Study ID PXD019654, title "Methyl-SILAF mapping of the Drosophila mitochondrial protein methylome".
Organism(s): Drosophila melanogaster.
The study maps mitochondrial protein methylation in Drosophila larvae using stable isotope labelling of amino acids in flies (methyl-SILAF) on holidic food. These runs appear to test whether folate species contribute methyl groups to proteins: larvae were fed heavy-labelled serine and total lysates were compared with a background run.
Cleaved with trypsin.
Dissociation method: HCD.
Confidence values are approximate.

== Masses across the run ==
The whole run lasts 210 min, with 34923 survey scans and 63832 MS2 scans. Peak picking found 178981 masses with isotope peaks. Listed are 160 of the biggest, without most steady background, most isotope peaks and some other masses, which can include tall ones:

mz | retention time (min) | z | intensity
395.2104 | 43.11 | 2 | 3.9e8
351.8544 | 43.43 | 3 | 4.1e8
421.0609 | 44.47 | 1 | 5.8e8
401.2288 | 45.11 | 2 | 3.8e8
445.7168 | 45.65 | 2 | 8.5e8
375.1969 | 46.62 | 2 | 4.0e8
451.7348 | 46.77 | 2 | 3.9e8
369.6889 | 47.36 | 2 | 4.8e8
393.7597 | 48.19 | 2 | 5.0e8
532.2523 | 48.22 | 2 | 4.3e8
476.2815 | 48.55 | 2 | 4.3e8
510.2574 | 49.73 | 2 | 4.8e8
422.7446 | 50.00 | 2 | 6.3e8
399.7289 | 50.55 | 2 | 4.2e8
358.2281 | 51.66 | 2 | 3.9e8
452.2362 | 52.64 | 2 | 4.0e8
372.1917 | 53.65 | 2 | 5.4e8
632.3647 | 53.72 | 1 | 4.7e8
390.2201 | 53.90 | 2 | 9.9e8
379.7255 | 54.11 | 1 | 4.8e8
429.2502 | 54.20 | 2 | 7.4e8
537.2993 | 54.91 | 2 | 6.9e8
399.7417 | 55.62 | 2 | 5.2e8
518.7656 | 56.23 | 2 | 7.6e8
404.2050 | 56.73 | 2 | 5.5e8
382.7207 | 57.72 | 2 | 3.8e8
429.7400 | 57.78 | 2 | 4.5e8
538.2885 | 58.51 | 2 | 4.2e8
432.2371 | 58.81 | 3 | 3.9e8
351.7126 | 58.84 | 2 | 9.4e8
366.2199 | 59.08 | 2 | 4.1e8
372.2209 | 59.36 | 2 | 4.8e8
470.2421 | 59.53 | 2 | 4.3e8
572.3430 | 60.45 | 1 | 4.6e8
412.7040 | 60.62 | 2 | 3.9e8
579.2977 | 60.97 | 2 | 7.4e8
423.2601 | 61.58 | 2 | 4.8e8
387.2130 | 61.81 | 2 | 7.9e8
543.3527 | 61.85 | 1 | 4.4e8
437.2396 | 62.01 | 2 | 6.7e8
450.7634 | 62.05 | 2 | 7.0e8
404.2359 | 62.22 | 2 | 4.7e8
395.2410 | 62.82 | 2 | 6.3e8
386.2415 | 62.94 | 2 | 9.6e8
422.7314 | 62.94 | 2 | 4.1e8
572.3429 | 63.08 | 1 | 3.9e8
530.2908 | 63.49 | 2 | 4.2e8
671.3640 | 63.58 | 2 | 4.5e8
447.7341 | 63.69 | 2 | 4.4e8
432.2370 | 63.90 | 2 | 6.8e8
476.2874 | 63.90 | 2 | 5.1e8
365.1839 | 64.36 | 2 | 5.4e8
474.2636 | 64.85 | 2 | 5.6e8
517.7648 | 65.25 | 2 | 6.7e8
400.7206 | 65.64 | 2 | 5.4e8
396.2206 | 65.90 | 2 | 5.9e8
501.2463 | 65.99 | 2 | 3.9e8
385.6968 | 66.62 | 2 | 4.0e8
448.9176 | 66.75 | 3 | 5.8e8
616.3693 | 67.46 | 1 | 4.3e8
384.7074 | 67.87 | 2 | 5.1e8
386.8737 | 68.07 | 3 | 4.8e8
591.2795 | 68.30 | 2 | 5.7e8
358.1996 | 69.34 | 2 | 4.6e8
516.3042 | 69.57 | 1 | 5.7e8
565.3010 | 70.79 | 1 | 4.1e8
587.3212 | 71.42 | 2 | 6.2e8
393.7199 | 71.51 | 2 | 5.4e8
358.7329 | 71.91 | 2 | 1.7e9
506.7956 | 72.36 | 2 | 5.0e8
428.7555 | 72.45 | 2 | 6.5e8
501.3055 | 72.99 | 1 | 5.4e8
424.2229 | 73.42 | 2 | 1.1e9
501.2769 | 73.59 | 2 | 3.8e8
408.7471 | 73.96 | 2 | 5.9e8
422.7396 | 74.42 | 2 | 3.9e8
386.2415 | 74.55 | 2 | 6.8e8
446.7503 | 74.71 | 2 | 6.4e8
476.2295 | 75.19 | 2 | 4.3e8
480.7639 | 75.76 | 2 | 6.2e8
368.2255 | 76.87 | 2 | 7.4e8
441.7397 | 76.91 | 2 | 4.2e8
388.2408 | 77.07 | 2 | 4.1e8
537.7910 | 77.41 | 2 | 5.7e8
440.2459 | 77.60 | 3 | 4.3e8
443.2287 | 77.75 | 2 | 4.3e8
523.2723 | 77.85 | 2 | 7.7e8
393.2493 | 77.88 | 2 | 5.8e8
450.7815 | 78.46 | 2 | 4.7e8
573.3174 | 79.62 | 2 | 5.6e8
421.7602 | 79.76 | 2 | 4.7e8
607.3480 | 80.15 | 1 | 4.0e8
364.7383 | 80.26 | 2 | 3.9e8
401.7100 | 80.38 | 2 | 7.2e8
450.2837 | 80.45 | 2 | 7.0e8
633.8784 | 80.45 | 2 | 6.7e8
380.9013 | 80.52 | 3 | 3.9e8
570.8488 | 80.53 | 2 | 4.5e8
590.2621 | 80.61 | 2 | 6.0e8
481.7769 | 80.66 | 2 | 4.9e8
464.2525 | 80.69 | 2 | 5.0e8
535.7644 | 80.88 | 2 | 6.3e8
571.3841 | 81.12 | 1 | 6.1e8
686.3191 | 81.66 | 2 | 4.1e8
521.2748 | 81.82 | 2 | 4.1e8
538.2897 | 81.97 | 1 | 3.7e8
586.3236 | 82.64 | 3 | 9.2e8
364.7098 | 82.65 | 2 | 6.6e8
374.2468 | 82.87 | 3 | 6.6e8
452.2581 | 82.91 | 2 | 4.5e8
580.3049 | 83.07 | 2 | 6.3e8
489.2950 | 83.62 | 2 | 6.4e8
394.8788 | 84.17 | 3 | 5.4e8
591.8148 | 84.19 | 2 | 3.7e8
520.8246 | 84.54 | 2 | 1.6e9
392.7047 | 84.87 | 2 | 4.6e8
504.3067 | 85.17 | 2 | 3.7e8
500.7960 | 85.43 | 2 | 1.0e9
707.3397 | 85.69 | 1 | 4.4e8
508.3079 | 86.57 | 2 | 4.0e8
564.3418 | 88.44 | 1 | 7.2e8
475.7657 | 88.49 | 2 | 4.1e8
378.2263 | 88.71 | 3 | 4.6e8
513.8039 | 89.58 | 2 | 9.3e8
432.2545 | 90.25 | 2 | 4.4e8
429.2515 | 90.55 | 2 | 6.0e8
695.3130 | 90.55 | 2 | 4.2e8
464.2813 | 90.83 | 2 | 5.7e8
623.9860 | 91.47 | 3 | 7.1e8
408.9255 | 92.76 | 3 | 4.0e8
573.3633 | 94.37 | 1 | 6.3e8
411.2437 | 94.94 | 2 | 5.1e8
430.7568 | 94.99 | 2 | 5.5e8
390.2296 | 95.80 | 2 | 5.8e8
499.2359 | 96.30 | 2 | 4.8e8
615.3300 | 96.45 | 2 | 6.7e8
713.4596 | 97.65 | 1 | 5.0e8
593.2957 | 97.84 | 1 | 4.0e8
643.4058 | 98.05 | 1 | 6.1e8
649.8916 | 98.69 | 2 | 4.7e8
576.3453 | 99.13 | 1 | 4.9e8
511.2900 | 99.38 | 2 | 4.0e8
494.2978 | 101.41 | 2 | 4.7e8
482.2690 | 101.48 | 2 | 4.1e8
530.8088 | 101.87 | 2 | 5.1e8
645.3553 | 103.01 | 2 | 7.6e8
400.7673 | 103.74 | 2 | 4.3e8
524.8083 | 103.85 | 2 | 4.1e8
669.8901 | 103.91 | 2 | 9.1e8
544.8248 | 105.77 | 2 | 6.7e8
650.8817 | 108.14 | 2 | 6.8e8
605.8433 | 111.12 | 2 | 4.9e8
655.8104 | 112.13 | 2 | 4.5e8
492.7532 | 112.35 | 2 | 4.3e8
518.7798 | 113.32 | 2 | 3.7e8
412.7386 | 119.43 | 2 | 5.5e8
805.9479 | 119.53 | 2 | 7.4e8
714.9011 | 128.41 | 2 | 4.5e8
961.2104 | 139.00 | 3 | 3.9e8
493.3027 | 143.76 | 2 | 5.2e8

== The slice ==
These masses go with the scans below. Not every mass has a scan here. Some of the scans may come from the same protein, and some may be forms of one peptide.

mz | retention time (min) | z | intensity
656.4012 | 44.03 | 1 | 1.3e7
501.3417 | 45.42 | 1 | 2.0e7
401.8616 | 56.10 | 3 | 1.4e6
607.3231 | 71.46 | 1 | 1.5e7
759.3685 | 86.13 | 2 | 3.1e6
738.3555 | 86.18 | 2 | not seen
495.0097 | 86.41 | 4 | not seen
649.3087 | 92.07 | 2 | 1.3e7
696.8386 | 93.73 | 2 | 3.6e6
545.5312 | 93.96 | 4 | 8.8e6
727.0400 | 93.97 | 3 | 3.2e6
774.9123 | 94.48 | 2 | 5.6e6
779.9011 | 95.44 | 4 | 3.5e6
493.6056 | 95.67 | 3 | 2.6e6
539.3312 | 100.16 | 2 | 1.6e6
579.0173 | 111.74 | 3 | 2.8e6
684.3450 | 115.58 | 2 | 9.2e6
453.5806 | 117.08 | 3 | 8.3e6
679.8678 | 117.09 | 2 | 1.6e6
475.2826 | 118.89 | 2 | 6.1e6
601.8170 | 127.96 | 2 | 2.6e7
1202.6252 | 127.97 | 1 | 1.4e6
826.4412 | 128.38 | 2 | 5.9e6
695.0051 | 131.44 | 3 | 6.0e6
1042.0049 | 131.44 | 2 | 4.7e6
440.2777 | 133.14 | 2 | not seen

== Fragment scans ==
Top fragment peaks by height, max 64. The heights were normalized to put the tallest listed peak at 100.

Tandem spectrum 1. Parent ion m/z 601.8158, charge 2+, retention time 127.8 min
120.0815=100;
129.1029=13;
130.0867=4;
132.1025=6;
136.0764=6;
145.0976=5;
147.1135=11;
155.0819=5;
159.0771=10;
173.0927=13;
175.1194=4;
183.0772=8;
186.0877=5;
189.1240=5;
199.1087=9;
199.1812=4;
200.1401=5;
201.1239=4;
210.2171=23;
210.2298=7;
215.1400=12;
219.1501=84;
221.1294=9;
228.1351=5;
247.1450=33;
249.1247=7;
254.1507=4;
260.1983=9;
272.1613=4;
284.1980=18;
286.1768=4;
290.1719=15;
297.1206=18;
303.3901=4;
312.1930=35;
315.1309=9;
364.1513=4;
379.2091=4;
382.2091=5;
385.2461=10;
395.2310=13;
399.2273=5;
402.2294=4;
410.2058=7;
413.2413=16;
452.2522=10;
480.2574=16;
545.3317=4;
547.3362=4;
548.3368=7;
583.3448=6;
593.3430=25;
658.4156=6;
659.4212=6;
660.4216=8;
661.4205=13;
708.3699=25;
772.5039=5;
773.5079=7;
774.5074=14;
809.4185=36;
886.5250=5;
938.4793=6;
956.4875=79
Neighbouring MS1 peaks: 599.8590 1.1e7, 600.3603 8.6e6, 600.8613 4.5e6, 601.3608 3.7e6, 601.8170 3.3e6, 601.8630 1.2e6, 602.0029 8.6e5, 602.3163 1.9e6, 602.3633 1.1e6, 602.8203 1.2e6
Best candidate: FVFTDITFGR
Certainty: almost certain
Identified fragments:
120.0815 → imm(F)
175.1194 → y_1
215.1400 → internal IT
219.1501 → a_2
221.1294 → internal FT-CO
247.1450 → b_2
249.1247 → internal FT
364.1513 → internal FTD
379.2091 → y_3
480.2574 → y_4
593.3430 → y_5
708.3699 → y_6
809.4185 → y_7
938.4793 → y_8-H2O
956.4875 → y_8

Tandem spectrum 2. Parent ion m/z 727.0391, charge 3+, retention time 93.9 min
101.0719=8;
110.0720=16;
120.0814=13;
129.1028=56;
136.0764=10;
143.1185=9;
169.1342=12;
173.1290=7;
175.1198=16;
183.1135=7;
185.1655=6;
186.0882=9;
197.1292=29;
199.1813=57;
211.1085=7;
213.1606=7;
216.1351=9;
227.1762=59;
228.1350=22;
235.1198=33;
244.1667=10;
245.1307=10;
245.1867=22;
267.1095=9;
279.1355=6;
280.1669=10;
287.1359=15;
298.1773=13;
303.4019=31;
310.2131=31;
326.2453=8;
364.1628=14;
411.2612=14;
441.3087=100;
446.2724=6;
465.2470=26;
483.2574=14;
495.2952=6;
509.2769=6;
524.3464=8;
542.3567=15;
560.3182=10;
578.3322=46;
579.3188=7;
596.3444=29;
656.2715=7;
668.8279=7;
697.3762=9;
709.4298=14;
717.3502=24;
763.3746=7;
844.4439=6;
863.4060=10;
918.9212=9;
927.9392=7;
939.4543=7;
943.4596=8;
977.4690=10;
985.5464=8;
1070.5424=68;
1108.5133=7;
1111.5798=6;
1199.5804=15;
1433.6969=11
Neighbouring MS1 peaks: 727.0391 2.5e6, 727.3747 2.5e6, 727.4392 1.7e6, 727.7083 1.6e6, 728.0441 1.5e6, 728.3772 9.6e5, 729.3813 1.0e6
Best candidate: LLVQYEPHEPEFHNISAR
Certainty: almost certain
Identified fragments:
101.0719 → imm(Q)
110.0720 → imm(H)
120.0814 → imm(F)
136.0764 → imm(Y)
175.1198 → y_1
199.1813 → a_2
227.1762 → b_2
326.2453 → b_3
364.1628 → internal EPH
446.2724 → y_4
560.3182 → y_5
668.8279 → y_11²⁺
697.3762 → y_6
717.3502 → y_12²⁺
844.4439 → y_7
863.4060 → y_14²⁺
918.9212 → y_15-NH3²⁺
1070.5424 → y_9
1199.5804 → y_10
1433.6969 → y_12

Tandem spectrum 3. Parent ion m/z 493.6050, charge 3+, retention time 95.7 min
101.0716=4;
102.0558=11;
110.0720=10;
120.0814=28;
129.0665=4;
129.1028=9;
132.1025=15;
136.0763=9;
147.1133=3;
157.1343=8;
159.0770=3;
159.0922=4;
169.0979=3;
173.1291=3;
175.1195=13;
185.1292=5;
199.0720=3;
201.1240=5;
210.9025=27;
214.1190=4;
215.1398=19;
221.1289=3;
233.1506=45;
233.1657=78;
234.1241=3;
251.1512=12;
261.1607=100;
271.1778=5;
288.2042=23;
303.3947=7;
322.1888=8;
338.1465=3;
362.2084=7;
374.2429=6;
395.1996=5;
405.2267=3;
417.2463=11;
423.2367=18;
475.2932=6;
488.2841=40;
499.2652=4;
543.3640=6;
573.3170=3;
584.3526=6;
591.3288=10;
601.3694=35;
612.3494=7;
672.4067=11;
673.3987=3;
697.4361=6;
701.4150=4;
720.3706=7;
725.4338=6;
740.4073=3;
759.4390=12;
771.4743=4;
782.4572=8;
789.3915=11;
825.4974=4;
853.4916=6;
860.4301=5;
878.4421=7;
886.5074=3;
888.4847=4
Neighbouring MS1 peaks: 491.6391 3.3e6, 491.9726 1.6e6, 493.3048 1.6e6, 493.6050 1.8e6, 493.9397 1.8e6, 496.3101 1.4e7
Best candidate: LHATPAESALAELR
Certainty: almost certain
Identified fragments:
102.0558 → imm(E)
110.0720 → imm(H)
175.1195 → y_1
251.1512 → b_2
271.1778 → y_2-NH3
288.2042 → y_2
322.1888 → b_3
395.1996 → b_8-H2O²⁺
405.2267 → b_4-H2O
417.2463 → y_3
423.2367 → b_4
488.2841 → y_4
573.3170 → b_6-H2O
591.3288 → b_6
601.3694 → y_5
672.4067 → y_6
720.3706 → b_7
759.4390 → y_7
789.3915 → b_8-H2O
860.4301 → b_9-H2O
878.4421 → b_9
888.4847 → y_8

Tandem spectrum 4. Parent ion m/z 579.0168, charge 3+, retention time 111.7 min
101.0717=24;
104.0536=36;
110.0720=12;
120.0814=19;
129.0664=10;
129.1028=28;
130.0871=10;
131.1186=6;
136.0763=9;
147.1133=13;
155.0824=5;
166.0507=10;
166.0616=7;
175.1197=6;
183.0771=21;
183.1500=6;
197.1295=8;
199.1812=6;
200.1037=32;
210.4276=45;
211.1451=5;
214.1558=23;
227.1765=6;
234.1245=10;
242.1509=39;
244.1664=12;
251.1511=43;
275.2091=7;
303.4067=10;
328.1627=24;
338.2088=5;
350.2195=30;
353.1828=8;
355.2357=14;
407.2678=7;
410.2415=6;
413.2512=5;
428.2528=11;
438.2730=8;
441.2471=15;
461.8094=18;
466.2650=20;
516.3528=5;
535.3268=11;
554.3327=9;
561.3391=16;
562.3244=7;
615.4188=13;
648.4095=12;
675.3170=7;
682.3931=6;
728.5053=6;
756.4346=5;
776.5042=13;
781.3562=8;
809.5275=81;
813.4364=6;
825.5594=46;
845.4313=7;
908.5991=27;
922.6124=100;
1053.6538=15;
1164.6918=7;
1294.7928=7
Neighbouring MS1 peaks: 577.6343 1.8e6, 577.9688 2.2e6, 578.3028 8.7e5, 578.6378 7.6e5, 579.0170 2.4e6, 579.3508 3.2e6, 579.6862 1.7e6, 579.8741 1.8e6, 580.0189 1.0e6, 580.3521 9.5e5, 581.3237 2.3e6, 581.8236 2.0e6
Best candidate: AQQILQMPPIVQIKK
Certainty: almost certain
Identified fragments:
101.0717 → imm(Q)
104.0536 → imm(M)
129.1028 → y_1-H2O
130.0871 → y_1-NH3
147.1133 → y_1
183.0771 → b_2-NH3
200.1037 → b_2
275.2091 → y_2
328.1627 → b_3
355.2357 → internal QIL
407.2678 → internal PPIV
413.2512 → a_4
438.2730 → internal PIVQ
441.2471 → b_4
461.8094 → y_8²⁺
516.3528 → y_4
535.3268 → internal PPIVQ
554.3327 → b_5
615.4188 → y_5
648.4095 → internal PPIVQI
682.3931 → b_6
728.5053 → y_6
813.4364 → b_7
825.5594 → y_7
922.6124 → y_8
1053.6538 → y_9
1164.6918 → y_10-NH3
1294.7928 → y_11

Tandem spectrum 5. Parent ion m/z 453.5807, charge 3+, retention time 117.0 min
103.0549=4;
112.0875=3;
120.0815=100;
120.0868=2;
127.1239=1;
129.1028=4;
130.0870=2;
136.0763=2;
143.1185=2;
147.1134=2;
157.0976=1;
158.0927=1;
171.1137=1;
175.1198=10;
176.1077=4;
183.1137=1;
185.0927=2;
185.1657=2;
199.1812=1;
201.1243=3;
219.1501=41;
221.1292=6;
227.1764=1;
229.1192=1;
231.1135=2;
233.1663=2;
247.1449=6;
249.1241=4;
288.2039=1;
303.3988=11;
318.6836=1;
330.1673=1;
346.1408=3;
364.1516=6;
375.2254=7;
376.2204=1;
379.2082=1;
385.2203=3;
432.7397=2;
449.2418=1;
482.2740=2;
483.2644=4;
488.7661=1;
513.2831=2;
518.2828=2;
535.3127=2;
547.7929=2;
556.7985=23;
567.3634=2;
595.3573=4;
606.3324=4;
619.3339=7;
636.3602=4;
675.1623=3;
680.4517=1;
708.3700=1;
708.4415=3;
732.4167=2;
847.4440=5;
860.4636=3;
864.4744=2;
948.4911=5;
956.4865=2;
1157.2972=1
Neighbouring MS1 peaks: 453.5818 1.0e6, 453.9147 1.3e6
Against scan 1, this peptide measures about 156.10 Da heavier. Shared peaks include that scan's b_2 and y_1. Moved by the same mass: that scan's y_3 to 535.3127 (y_4 here), y_4 to 636.3602 (y_5 here), y_6 to 864.4744 (y_7 here).
Best candidate: FVFTDITFGRR
Certainty: almost certain
Identified fragments:
112.0875 → imm(R-NH3)
120.0815 → imm(F)
158.0927 → y_1-NH3
175.1198 → y_1
201.1243 → internal DI-CO
219.1501 → a_2
221.1292 → internal FT-CO
229.1192 → internal DI
231.1135 → internal FT-H2O
247.1449 → b_2
249.1241 → internal FT
318.6836 → y_5²⁺
330.1673 → internal TDI
346.1408 → internal FTD-H2O
364.1516 → internal FTD
375.2254 → y_6²⁺
432.7397 → y_7²⁺
483.2644 → y_8²⁺
518.2828 → y_4-NH3
535.3127 → y_4
547.7929 → y_9-H2O²⁺
556.7985 → y_9²⁺
606.3324 → y_10²⁺
619.3339 → y_5-NH3
636.3602 → y_5
732.4167 → y_6-NH3
847.4440 → y_7-NH3
864.4744 → y_7
948.4911 → y_8-NH3

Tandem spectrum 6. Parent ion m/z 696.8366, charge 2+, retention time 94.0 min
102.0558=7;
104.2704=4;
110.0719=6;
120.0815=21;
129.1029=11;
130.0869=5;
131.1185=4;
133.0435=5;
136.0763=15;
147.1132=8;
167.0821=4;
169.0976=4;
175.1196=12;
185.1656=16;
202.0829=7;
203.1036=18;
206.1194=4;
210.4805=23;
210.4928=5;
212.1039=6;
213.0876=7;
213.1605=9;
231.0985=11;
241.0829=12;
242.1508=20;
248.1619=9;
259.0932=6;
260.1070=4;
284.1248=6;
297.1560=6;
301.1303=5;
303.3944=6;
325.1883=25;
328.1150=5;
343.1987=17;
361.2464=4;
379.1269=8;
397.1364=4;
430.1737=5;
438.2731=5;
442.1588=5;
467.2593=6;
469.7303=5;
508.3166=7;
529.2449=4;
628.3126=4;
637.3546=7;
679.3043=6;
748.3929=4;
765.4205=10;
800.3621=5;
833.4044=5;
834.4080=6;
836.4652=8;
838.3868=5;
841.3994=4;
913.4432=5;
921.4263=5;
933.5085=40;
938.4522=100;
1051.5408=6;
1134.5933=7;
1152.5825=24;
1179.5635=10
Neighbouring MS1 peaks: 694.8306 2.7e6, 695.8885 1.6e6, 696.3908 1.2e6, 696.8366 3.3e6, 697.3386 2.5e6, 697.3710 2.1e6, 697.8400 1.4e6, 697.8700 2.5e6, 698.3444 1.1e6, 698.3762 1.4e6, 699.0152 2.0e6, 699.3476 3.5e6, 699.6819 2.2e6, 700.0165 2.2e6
Best candidate: EESNPAQEFLTK
Certainty: almost certain
Identified fragments:
102.0558 → a_1
120.0815 → imm(F)
129.1029 → y_1-H2O
130.0869 → y_1-NH3
147.1132 → y_1
231.0985 → a_2
241.0829 → b_2-H2O
248.1619 → y_2
259.0932 → b_2
297.1560 → internal PAQ
328.1150 → b_3-H2O
361.2464 → y_3
442.1588 → b_4-H2O
467.2593 → y_8²⁺
508.3166 → y_4
637.3546 → y_5
748.3929 → y_6-NH3
765.4205 → y_6
836.4652 → y_7
933.5085 → y_8
1134.5933 → y_10

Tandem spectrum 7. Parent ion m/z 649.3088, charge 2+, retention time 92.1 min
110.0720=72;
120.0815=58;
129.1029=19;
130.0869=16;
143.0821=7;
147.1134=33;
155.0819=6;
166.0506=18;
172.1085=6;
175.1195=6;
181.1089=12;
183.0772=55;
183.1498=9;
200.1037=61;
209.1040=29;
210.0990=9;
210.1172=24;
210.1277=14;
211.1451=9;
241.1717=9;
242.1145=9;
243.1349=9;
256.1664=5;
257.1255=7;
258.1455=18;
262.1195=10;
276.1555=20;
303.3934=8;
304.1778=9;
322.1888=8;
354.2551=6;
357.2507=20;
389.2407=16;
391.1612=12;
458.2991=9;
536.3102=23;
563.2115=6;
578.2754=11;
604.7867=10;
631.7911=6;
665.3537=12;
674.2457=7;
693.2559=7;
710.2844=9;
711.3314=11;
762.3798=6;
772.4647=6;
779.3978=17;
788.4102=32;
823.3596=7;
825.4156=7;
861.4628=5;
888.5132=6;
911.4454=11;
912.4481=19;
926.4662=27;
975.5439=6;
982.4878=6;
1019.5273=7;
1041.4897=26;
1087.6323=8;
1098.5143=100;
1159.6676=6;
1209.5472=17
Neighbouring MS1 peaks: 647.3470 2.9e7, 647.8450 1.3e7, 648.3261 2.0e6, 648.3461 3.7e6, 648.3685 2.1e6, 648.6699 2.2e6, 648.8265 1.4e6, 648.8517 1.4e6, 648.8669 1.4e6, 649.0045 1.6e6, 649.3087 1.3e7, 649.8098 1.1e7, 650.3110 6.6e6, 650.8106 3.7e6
Best candidate: AQGDFNEFIEK
Certainty: almost certain
Identified fragments:
120.0815 → imm(F)
129.1029 → y_1-H2O
130.0869 → y_1-NH3
147.1134 → y_1
172.1085 → a_2
183.0772 → b_2-NH3
200.1037 → b_2
243.1349 → internal IE
257.1255 → b_3
258.1455 → y_2-H2O
262.1195 → internal FN
276.1555 → y_2
389.2407 → y_3
391.1612 → internal FNE
536.3102 → y_4
604.7867 → y_10-H2O²⁺
665.3537 → y_5
779.3978 → y_6
926.4662 → y_7
1041.4897 → y_8
1098.5143 → y_9
1209.5472 → y_10-NH3

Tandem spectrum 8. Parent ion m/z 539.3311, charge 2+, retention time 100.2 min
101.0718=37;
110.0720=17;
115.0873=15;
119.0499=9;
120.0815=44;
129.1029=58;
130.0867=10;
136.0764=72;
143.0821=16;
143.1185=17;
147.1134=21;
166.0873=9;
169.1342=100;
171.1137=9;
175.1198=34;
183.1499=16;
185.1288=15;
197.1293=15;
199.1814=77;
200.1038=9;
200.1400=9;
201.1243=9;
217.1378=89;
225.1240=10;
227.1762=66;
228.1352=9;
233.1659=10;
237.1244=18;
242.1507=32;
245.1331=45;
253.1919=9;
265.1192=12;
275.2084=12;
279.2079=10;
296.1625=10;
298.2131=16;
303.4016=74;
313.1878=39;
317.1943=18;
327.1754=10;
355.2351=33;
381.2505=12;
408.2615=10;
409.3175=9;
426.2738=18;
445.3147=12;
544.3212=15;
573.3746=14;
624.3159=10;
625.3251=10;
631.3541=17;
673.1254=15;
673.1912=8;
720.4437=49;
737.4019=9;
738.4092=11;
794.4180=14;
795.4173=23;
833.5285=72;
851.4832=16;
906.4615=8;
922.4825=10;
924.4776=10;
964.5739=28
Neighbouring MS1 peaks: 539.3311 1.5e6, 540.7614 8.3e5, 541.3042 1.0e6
Best candidate: LMLFQGLKK
Certainty: almost certain
Identified fragments:
101.0718 → imm(Q)
120.0815 → imm(F)
129.1029 → y_1-H2O
130.0867 → y_1-NH3
147.1134 → y_1
217.1378 → a_2
245.1331 → b_2
275.2084 → y_2
445.3147 → y_4
573.3746 → y_5
720.4437 → y_6
833.5285 → y_7
964.5739 → y_8
Probably mixed in: AAGITYIQYSNIAAR (3+, m/z 537.96): b_2 143.0821, y_1 175.1198, b_3 200.1038, b_4 313.1878, y_3 317.1943, y_5 544.3212, y_6 631.3541, y_7 794.4180, y_8 922.4825

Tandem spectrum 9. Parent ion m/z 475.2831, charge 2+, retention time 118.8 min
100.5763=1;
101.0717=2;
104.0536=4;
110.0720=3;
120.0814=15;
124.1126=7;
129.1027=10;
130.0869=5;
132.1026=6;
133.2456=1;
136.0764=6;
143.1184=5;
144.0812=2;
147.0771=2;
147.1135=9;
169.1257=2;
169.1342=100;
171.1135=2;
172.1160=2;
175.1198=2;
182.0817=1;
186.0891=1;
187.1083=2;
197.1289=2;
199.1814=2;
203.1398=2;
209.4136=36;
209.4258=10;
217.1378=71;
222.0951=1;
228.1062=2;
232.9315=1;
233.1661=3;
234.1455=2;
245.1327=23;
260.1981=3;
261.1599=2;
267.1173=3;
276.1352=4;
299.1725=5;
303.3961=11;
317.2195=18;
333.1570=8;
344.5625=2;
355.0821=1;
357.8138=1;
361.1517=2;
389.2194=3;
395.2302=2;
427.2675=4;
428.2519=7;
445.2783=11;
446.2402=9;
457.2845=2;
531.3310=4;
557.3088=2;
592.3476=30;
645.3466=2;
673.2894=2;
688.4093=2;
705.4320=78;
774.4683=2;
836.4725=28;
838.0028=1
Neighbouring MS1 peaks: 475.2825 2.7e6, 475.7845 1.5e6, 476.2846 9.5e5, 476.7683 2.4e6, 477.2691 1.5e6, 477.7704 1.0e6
Compared with scan 8, this peptide measures about 128.10 Da lighter. Recurring here: that scan's b_2 and y_1. Shifted by that mass: that scan's y_4 to 317.2195 (y_3 here), y_5 to 445.2783 (y_4 here), y_6 to 592.3476 (y_5 here), y_7 to 705.4320 (y_6 here), y_8 to 836.4725 (y_7 here).
Best candidate: LMLFQGLK
Certainty: almost certain
Identified fragments:
101.0717 → imm(Q)
104.0536 → imm(M)
120.0814 → imm(F)
129.1027 → y_1-H2O
130.0869 → y_1-NH3
143.1184 → internal GL-CO
147.1135 → y_1
171.1135 → internal GL
186.0891 → internal QG
217.1378 → a_2
233.1661 → internal LF-CO
245.1327 → b_2
260.1981 → y_2
261.1599 → internal LF
276.1352 → internal FQ
299.1725 → internal QGL
317.2195 → y_3
333.1570 → internal FQG
389.2194 → internal LFQ
427.2675 → y_4-H2O
428.2519 → y_4-NH3
445.2783 → y_4
446.2402 → internal LFQG
592.3476 → y_5
688.4093 → y_6-NH3
705.4320 → y_6
836.4725 → y_7

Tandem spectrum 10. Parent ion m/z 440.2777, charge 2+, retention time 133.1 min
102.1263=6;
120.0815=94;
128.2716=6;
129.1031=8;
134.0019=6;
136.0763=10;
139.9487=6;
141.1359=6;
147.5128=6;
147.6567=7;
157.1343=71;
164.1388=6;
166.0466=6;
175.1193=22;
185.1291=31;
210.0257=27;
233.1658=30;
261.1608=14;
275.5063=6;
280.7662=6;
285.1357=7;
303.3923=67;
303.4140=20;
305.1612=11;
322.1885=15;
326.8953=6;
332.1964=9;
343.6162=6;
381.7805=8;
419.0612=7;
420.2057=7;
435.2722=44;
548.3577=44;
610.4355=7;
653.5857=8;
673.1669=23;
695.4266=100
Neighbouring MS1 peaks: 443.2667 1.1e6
Best candidate: ALFIIFR
Certainty: almost certain
Identified fragments:
120.0815 → imm(F)
157.1343 → a_2
175.1193 → y_1
185.1291 → b_2
233.1658 → internal LF-CO
261.1608 → internal LF
305.1612 → y_2-NH3
322.1885 → y_2
332.1964 → b_3
435.2722 → y_3
548.3577 → y_4
695.4266 → y_5

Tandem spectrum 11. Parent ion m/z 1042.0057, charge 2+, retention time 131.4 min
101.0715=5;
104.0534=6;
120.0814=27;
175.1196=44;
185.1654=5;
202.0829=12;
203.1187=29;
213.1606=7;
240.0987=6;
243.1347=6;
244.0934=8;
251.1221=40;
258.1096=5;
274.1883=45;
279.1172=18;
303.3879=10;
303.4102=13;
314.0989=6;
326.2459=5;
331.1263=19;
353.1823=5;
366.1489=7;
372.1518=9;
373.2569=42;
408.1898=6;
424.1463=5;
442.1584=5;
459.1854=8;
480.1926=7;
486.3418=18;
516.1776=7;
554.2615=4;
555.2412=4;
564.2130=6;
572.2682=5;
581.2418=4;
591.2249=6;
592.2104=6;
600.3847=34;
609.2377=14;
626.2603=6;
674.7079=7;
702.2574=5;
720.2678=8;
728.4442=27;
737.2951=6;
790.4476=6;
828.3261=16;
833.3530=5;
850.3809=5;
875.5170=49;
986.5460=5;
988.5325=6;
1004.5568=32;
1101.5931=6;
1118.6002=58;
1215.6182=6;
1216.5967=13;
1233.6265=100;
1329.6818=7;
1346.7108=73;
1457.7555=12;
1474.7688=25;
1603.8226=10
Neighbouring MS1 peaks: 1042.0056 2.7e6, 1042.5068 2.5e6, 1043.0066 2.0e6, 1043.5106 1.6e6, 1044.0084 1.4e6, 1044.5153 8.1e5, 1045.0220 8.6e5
Best candidate: FMSNEQLDNEFQNLVVR
Certainty: almost certain
Identified fragments:
101.0715 → imm(Q)
104.0534 → imm(M)
120.0814 → imm(F)
175.1196 → y_1
185.1654 → internal LV-CO
202.0829 → internal SN
213.1606 → internal LV
240.0987 → internal EQ-H2O
244.0934 → internal NE
251.1221 → a_2
258.1096 → internal EQ
274.1883 → y_2
279.1172 → b_2
331.1263 → internal SNE
366.1489 → b_3
372.1518 → internal NEQ
373.2569 → y_3
459.1854 → internal SNEQ
480.1926 → b_4
486.3418 → y_4
581.2418 → a_5
591.2249 → b_5-H2O
592.2104 → b_5-NH3
600.3847 → y_5
609.2377 → b_5
720.2678 → b_6-NH3
728.4442 → y_6
737.2951 → b_6
833.3530 → b_7-NH3
850.3809 → b_7
875.5170 → y_7
986.5460 → y_8-H2O
1004.5568 → y_8
1118.6002 → y_9
1215.6182 → y_10-H2O
1216.5967 → y_10-NH3
1233.6265 → y_10
1329.6818 → y_11-NH3
1346.7108 → y_11
1457.7555 → y_12-NH3
1474.7688 → y_12
1603.8226 → y_13

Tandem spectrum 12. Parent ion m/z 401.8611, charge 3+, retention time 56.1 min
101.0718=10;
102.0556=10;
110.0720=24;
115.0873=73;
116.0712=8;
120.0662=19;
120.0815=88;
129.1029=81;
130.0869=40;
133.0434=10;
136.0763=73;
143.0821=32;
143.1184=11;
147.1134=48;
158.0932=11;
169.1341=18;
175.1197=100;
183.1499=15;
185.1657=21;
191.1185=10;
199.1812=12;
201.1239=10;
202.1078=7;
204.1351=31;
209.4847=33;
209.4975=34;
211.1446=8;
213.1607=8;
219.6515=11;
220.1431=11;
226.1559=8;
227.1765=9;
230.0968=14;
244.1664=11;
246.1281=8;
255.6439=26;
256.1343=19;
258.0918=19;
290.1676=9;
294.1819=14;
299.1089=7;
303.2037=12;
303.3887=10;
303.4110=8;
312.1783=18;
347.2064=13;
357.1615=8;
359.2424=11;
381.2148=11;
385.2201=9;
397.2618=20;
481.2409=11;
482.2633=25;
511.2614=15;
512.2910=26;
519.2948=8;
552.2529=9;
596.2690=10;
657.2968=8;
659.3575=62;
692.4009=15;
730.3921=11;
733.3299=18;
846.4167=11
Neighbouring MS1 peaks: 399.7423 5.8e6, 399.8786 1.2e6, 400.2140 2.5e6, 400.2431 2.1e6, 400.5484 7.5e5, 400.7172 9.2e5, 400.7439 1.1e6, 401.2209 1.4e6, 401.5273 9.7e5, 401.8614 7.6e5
Best candidate: VPC[+57.0215]IHDNGYK picked at isotope +1
Certainty: highly likely
Identified fragments:
110.0720 → imm(H)
129.1029 → y_1-H2O
130.0869 → y_1-NH3
133.0434 → imm(C(cam))
136.0763 → imm(Y)
147.1134 → y_1
169.1341 → a_2
357.1615 → b_3
481.2409 → y_4
552.2529 → y_9²⁺
596.2690 → y_5
733.3299 → y_6
846.4167 → y_7

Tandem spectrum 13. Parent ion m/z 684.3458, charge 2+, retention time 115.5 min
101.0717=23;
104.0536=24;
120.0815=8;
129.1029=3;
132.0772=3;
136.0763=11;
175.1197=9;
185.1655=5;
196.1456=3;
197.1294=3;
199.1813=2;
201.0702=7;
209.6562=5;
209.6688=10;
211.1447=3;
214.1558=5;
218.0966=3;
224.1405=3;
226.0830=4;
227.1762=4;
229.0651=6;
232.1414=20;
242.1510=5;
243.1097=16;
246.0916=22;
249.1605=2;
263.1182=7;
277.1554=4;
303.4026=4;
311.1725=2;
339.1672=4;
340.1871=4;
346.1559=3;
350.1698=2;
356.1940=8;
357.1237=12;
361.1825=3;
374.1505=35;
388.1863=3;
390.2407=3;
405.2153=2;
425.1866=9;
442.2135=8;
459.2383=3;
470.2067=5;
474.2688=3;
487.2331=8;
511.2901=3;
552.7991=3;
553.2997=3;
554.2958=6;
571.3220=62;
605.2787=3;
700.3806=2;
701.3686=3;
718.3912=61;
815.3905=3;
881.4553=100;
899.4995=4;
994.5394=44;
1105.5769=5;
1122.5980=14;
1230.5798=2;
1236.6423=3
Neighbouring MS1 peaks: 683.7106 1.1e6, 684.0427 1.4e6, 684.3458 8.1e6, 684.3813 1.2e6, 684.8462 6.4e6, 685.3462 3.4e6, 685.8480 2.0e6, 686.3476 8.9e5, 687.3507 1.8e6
Best candidate: MNQLYFPLEGR
Certainty: almost certain
Identified fragments:
101.0717 → imm(Q)
104.0536 → imm(M)
120.0815 → imm(F)
136.0763 → imm(Y)
175.1197 → y_1
211.1447 → internal PL
214.1558 → internal QL-CO
218.0966 → a_2
229.0651 → b_2-NH3
232.1414 → y_2
242.1510 → internal QL
243.1097 → internal NQ
246.0916 → b_2
249.1605 → internal LY-CO
277.1554 → internal LY
340.1871 → internal PLE
346.1559 → a_3
356.1940 → internal NQL
357.1237 → b_3-NH3
361.1825 → y_3
374.1505 → b_3
405.2153 → internal QLY
459.2383 → a_4
470.2067 → b_4-NH3
474.2688 → y_4
487.2331 → b_4
552.7991 → y_9-H2O²⁺
553.2997 → y_9-H2O²⁺ 13C
554.2958 → y_5-NH3
571.3220 → y_5
700.3806 → y_6-H2O
701.3686 → y_6-NH3
718.3912 → y_6
881.4553 → y_7
994.5394 → y_8
1105.5769 → y_9-NH3
1122.5980 → y_9
1236.6423 → y_10

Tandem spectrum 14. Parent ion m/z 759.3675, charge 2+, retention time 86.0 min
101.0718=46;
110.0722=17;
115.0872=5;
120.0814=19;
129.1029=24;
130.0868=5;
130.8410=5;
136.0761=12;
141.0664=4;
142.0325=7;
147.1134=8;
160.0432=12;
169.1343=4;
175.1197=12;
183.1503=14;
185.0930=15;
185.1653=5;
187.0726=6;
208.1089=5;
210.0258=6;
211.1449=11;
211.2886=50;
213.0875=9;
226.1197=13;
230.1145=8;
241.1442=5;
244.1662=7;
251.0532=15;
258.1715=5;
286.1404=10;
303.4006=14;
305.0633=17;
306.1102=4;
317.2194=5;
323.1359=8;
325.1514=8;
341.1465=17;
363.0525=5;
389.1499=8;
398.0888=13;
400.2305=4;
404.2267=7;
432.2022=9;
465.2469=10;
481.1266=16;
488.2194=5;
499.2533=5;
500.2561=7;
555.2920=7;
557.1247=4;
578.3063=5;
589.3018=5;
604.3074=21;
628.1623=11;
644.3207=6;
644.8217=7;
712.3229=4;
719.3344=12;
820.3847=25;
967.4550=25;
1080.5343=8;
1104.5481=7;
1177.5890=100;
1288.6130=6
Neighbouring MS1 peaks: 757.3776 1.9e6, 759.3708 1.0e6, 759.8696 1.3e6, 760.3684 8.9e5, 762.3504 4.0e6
Best candidate: DPQPLFTDAETQR
Certainty: almost certain
Identified fragments:
101.0718 → imm(Q)
120.0814 → imm(F)
175.1197 → y_1
185.0930 → a_2
213.0875 → b_2
323.1359 → b_3-H2O
341.1465 → b_3
404.2267 → y_3
589.3018 → y_10²⁺
604.3074 → y_5
644.3207 → y_11-H2O²⁺
644.8217 → y_11-H2O²⁺ 13C
719.3344 → y_6
820.3847 → y_7
967.4550 → y_8
1080.5343 → y_9
1177.5890 → y_10
1288.6130 → y_11-NH3

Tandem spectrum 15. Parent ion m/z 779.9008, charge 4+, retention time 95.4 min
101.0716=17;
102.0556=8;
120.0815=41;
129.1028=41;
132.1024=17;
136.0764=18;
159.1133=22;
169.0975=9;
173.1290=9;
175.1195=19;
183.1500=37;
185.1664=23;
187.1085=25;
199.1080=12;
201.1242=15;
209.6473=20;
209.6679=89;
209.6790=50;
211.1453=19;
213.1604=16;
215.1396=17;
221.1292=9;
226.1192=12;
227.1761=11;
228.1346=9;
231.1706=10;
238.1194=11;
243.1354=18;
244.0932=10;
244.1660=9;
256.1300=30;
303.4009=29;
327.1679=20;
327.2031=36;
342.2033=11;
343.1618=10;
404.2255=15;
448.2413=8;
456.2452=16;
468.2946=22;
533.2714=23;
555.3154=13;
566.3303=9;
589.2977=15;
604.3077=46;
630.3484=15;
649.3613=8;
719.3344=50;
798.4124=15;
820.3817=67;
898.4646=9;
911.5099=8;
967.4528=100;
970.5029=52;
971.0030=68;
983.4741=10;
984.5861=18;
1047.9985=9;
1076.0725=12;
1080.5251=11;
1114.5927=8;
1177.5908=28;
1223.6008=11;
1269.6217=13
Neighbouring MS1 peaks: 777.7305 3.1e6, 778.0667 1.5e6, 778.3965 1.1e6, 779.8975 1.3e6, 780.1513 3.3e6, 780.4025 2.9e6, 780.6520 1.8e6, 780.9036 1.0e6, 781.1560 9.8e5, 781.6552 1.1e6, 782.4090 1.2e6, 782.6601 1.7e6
Compared with scan 14, the neutral mass is about 1598.85 Da heavier. Shared peaks include that scan's y_1, y_3, y_5, y_6, y_7, y_8, y_10 and y_10²⁺.
Best candidate: VSSAPTKPAALQYERDPQPLFTDAETQR
Certainty: highly likely
Identified fragments:
101.0716 → imm(Q)
102.0556 → imm(E)
120.0815 → imm(F)
136.0764 → imm(Y)
159.1133 → a_2
169.0975 → b_2-H2O
175.1195 → y_1
183.1500 → internal PL-CO
187.1085 → b_2
199.1080 → internal PT
211.1453 → internal PL
226.1192 → internal PQ
256.1300 → b_3-H2O
327.1679 → b_4-H2O
327.2031 → internal PTK
343.1618 → internal SSAP
404.2255 → y_3
533.2714 → y_4
566.3303 → internal PTKPAA
589.2977 → y_10²⁺
604.3077 → y_5
719.3344 → y_6
820.3817 → y_7
967.4528 → y_8
970.5029 → b_18²⁺
971.0030 → b_18²⁺ 13C
983.4741 → y_16²⁺
1177.5908 → y_10
1223.6008 → y_21²⁺

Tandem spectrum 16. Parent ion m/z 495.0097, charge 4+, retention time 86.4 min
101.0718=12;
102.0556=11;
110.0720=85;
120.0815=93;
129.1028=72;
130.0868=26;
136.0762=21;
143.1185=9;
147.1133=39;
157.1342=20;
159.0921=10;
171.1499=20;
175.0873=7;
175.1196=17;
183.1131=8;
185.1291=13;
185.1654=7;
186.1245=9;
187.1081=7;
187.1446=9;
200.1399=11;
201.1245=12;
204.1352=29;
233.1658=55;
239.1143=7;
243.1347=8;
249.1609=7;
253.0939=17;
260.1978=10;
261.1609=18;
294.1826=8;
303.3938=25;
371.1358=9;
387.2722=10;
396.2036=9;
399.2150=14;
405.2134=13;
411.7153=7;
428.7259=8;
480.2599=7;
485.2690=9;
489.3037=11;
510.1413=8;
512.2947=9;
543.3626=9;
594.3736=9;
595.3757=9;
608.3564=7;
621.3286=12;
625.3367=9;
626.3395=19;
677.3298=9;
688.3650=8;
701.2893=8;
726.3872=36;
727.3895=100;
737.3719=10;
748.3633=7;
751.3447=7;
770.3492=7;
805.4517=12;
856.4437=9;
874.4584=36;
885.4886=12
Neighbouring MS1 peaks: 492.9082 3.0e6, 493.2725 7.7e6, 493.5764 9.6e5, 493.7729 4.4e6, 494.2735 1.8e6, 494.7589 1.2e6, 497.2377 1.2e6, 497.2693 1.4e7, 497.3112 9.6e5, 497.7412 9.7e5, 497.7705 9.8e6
Best candidate: HDNKQNIEQEIHTAIGK picked at isotope +2
Certainty: more likely than not
Identified fragments:
101.0718 → imm(Q)
102.0556 → imm(E)
110.0720 → imm(H)
129.1028 → y_1-H2O
130.0868 → y_1-NH3
147.1133 → y_1
186.1245 → y_2-H2O
187.1081 → y_2-NH3
204.1352 → y_2
239.1143 → b_4-H2O²⁺
253.0939 → b_2
489.3037 → y_5
608.3564 → y_6-H2O

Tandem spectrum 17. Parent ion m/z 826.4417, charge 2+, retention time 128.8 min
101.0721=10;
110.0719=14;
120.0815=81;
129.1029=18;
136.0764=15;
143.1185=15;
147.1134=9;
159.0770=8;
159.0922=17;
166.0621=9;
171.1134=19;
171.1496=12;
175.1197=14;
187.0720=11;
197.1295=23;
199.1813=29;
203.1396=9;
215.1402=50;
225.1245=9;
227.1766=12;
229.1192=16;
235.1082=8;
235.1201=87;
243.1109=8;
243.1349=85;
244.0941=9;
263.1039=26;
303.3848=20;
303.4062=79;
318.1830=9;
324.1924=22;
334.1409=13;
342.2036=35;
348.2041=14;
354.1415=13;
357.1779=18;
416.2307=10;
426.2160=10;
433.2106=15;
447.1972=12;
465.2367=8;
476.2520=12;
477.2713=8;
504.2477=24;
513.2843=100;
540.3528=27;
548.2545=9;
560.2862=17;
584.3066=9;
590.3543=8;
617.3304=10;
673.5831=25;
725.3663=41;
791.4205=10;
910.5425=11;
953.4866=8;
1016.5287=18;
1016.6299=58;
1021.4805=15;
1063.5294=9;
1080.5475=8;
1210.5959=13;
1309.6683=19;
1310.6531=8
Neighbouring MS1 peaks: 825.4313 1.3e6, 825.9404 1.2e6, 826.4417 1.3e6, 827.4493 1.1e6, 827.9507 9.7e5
Best candidate: no reliable match

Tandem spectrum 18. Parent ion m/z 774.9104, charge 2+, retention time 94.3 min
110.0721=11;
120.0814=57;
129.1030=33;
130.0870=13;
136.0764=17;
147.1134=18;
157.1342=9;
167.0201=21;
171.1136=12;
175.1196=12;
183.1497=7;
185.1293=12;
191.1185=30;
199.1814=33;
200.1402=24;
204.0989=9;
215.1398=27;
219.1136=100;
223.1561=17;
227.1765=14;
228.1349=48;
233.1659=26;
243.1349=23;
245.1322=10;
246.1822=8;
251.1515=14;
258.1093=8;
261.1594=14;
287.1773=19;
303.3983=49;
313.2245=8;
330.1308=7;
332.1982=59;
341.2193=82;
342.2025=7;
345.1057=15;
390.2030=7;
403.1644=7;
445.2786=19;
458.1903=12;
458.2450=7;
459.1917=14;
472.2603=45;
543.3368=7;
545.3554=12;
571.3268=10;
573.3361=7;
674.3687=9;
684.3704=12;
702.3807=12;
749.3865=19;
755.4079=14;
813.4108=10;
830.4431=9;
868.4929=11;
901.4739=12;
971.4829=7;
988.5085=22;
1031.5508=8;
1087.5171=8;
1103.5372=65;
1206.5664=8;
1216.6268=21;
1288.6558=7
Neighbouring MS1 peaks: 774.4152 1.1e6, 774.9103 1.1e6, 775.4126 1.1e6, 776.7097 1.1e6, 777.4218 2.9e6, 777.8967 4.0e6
Best candidate: FIEQYIASEHALK
Certainty: highly likely
Identified fragments:
110.0721 → imm(H)
120.0814 → imm(F)
129.1030 → y_1-H2O
130.0870 → y_1-NH3
136.0764 → imm(Y)
147.1134 → y_1
233.1659 → a_2
261.1594 → b_2
313.2245 → y_3-H2O
390.2030 → b_3
684.3704 → y_6
755.4079 → y_7
868.4929 → y_8
1031.5508 → y_9
1288.6558 → y_11
Probably mixed in: FALIDSAQEQAQVK (2+, m/z 774.41): b_2 219.1136, y_2 246.1822, b_3 332.1982, b_4 445.2786, y_5 573.3361, y_6 702.3807, y_7 830.4431, y_8 901.4739, y_9 988.5085, b_10 1103.5372, y_11 1216.6268

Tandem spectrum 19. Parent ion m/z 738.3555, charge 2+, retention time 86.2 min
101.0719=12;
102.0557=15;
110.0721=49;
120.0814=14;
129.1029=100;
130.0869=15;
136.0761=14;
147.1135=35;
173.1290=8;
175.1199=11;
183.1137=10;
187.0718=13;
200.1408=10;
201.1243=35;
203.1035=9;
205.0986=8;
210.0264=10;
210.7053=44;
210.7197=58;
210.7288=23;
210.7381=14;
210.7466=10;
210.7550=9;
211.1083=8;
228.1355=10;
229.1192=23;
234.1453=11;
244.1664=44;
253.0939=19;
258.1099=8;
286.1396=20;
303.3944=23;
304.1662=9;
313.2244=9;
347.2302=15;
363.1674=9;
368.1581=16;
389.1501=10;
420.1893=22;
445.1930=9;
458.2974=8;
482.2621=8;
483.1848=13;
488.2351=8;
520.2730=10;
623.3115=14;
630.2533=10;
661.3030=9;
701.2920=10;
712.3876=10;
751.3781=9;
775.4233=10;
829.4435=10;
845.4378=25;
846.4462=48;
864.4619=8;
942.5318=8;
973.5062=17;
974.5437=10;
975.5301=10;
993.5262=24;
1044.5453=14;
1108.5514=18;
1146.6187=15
Best candidate: TEHDFAADEISLK
Certainty: almost certain
Identified fragments:
102.0557 → imm(E)
110.0721 → imm(H)
120.0814 → imm(F)
129.1029 → y_1-H2O
130.0869 → y_1-NH3
147.1135 → y_1
203.1035 → a_2
258.1099 → internal AAD
347.2302 → y_3
368.1581 → b_3
445.1930 → internal DEIS
483.1848 → b_4
623.3115 → y_11²⁺
630.2533 → b_5
701.2920 → b_6
775.4233 → y_7
993.5262 → y_9
1108.5514 → y_10

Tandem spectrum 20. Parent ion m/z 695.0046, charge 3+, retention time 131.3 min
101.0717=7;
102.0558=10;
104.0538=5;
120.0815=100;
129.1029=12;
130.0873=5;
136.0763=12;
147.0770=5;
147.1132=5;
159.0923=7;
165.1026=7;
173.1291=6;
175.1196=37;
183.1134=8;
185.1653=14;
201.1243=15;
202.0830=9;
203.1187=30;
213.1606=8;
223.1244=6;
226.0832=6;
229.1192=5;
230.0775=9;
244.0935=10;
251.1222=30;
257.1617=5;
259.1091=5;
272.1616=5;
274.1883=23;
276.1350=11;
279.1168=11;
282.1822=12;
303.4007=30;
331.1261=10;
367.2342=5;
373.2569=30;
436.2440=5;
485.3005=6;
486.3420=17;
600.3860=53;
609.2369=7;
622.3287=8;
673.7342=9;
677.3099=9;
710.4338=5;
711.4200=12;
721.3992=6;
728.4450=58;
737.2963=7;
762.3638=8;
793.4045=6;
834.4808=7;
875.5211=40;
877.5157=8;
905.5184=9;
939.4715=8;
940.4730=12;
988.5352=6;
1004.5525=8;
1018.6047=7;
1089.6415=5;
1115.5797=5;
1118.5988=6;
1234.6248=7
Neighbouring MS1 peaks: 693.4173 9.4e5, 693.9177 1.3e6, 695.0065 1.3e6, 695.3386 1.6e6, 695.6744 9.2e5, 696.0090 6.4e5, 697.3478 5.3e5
The same neutral mass as scan 11, at another charge and at about the same time. Shared peaks include that scan's y_2, y_3, y_4, y_5, y_6, y_7, y_8 and y_9.
Best candidate: FMSNEQLDNEFQNLVVR
Certainty: almost certain
Identified fragments:
101.0717 → imm(Q)
102.0558 → imm(E)
104.0538 → imm(M)
120.0815 → imm(F)
175.1196 → y_1
185.1653 → internal LV-CO
201.1243 → internal LD-CO
202.0830 → internal SN
213.1606 → internal LV
226.0832 → internal NE-H2O
229.1192 → internal LD
230.0775 → internal DN
244.0935 → internal NE
251.1222 → a_2
257.1617 → y_2-NH3
274.1883 → y_2
276.1350 → internal FQ
279.1168 → b_2
331.1261 → internal SNE
373.2569 → y_3
486.3420 → y_4
600.3860 → y_5
609.2369 → b_5
711.4200 → y_6-NH3
728.4450 → y_6
737.2963 → b_6
793.4045 → y_13-H2O²⁺
875.5211 → y_7
1004.5525 → y_8
1118.5988 → y_9

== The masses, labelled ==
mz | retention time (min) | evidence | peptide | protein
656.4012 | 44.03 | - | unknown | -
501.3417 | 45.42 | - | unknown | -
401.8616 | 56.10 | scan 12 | VPC[+57.0215]IHDNGYK picked at isotope +1 | GstT3
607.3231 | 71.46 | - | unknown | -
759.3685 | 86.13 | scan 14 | DPQPLFTDAETQR | mRpS22
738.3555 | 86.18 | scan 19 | TEHDFAADEISLK | mRpS22
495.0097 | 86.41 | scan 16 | HDNKQNIEQEIHTAIGK picked at isotope +2 (uncertain) | mRpS22, if the peptide is right
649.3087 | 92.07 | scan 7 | AQGDFNEFIEK | Nplp2
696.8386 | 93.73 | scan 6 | EESNPAQEFLTK | Nplp2
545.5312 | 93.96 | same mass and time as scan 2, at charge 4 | LLVQYEPHEPEFHNISAR | mRpS22
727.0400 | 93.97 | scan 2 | LLVQYEPHEPEFHNISAR | mRpS22
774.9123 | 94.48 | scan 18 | FIEQYIASEHALK | mRpS22
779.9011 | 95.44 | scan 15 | VSSAPTKPAALQYERDPQPLFTDAETQR | mRpS22
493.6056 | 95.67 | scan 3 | LHATPAESALAELR | mRpS22
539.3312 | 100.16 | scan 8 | LMLFQGLKK | mRpS22
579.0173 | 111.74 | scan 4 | AQQILQMPPIVQIKK | mRpS22
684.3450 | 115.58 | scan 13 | MNQLYFPLEGR | mRpS22
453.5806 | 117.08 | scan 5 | FVFTDITFGRR | mRpS22
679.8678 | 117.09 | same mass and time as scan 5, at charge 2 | FVFTDITFGRR | mRpS22
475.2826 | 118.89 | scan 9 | LMLFQGLK | mRpS22
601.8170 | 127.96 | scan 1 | FVFTDITFGR | mRpS22
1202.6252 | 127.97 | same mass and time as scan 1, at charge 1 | FVFTDITFGR | mRpS22
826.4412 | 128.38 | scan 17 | unknown | -
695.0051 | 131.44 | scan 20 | FMSNEQLDNEFQNLVVR | mRpS22
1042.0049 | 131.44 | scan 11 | FMSNEQLDNEFQNLVVR | mRpS22
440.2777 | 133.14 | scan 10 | ALFIIFR | GstT3

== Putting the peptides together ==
- Scans 1, 2, 3, 4, 5, 8, 9, 11, 13, 14, 15, 18, 19 and 20: 13 peptides of GH07821p (mRpS22, Q9VAY9). These scans cover residues 23-50, 78-109, 129-139, 165-175, 205-222, 298-311, 334-359 and 378-386 of its 393 residues. Scan 16 may belong here too.
- Scans 6 and 7: 2 peptides of Neuropeptide-like 2 (Nplp2, Q9VU58). These scans cover residues 25-47 of its 86 residues.
- Scans 10 and 12: 2 peptides of glutathione transferase (GstT3, E1JJS1). These scans cover residues 58-64 and 97-106 of its 268 residues.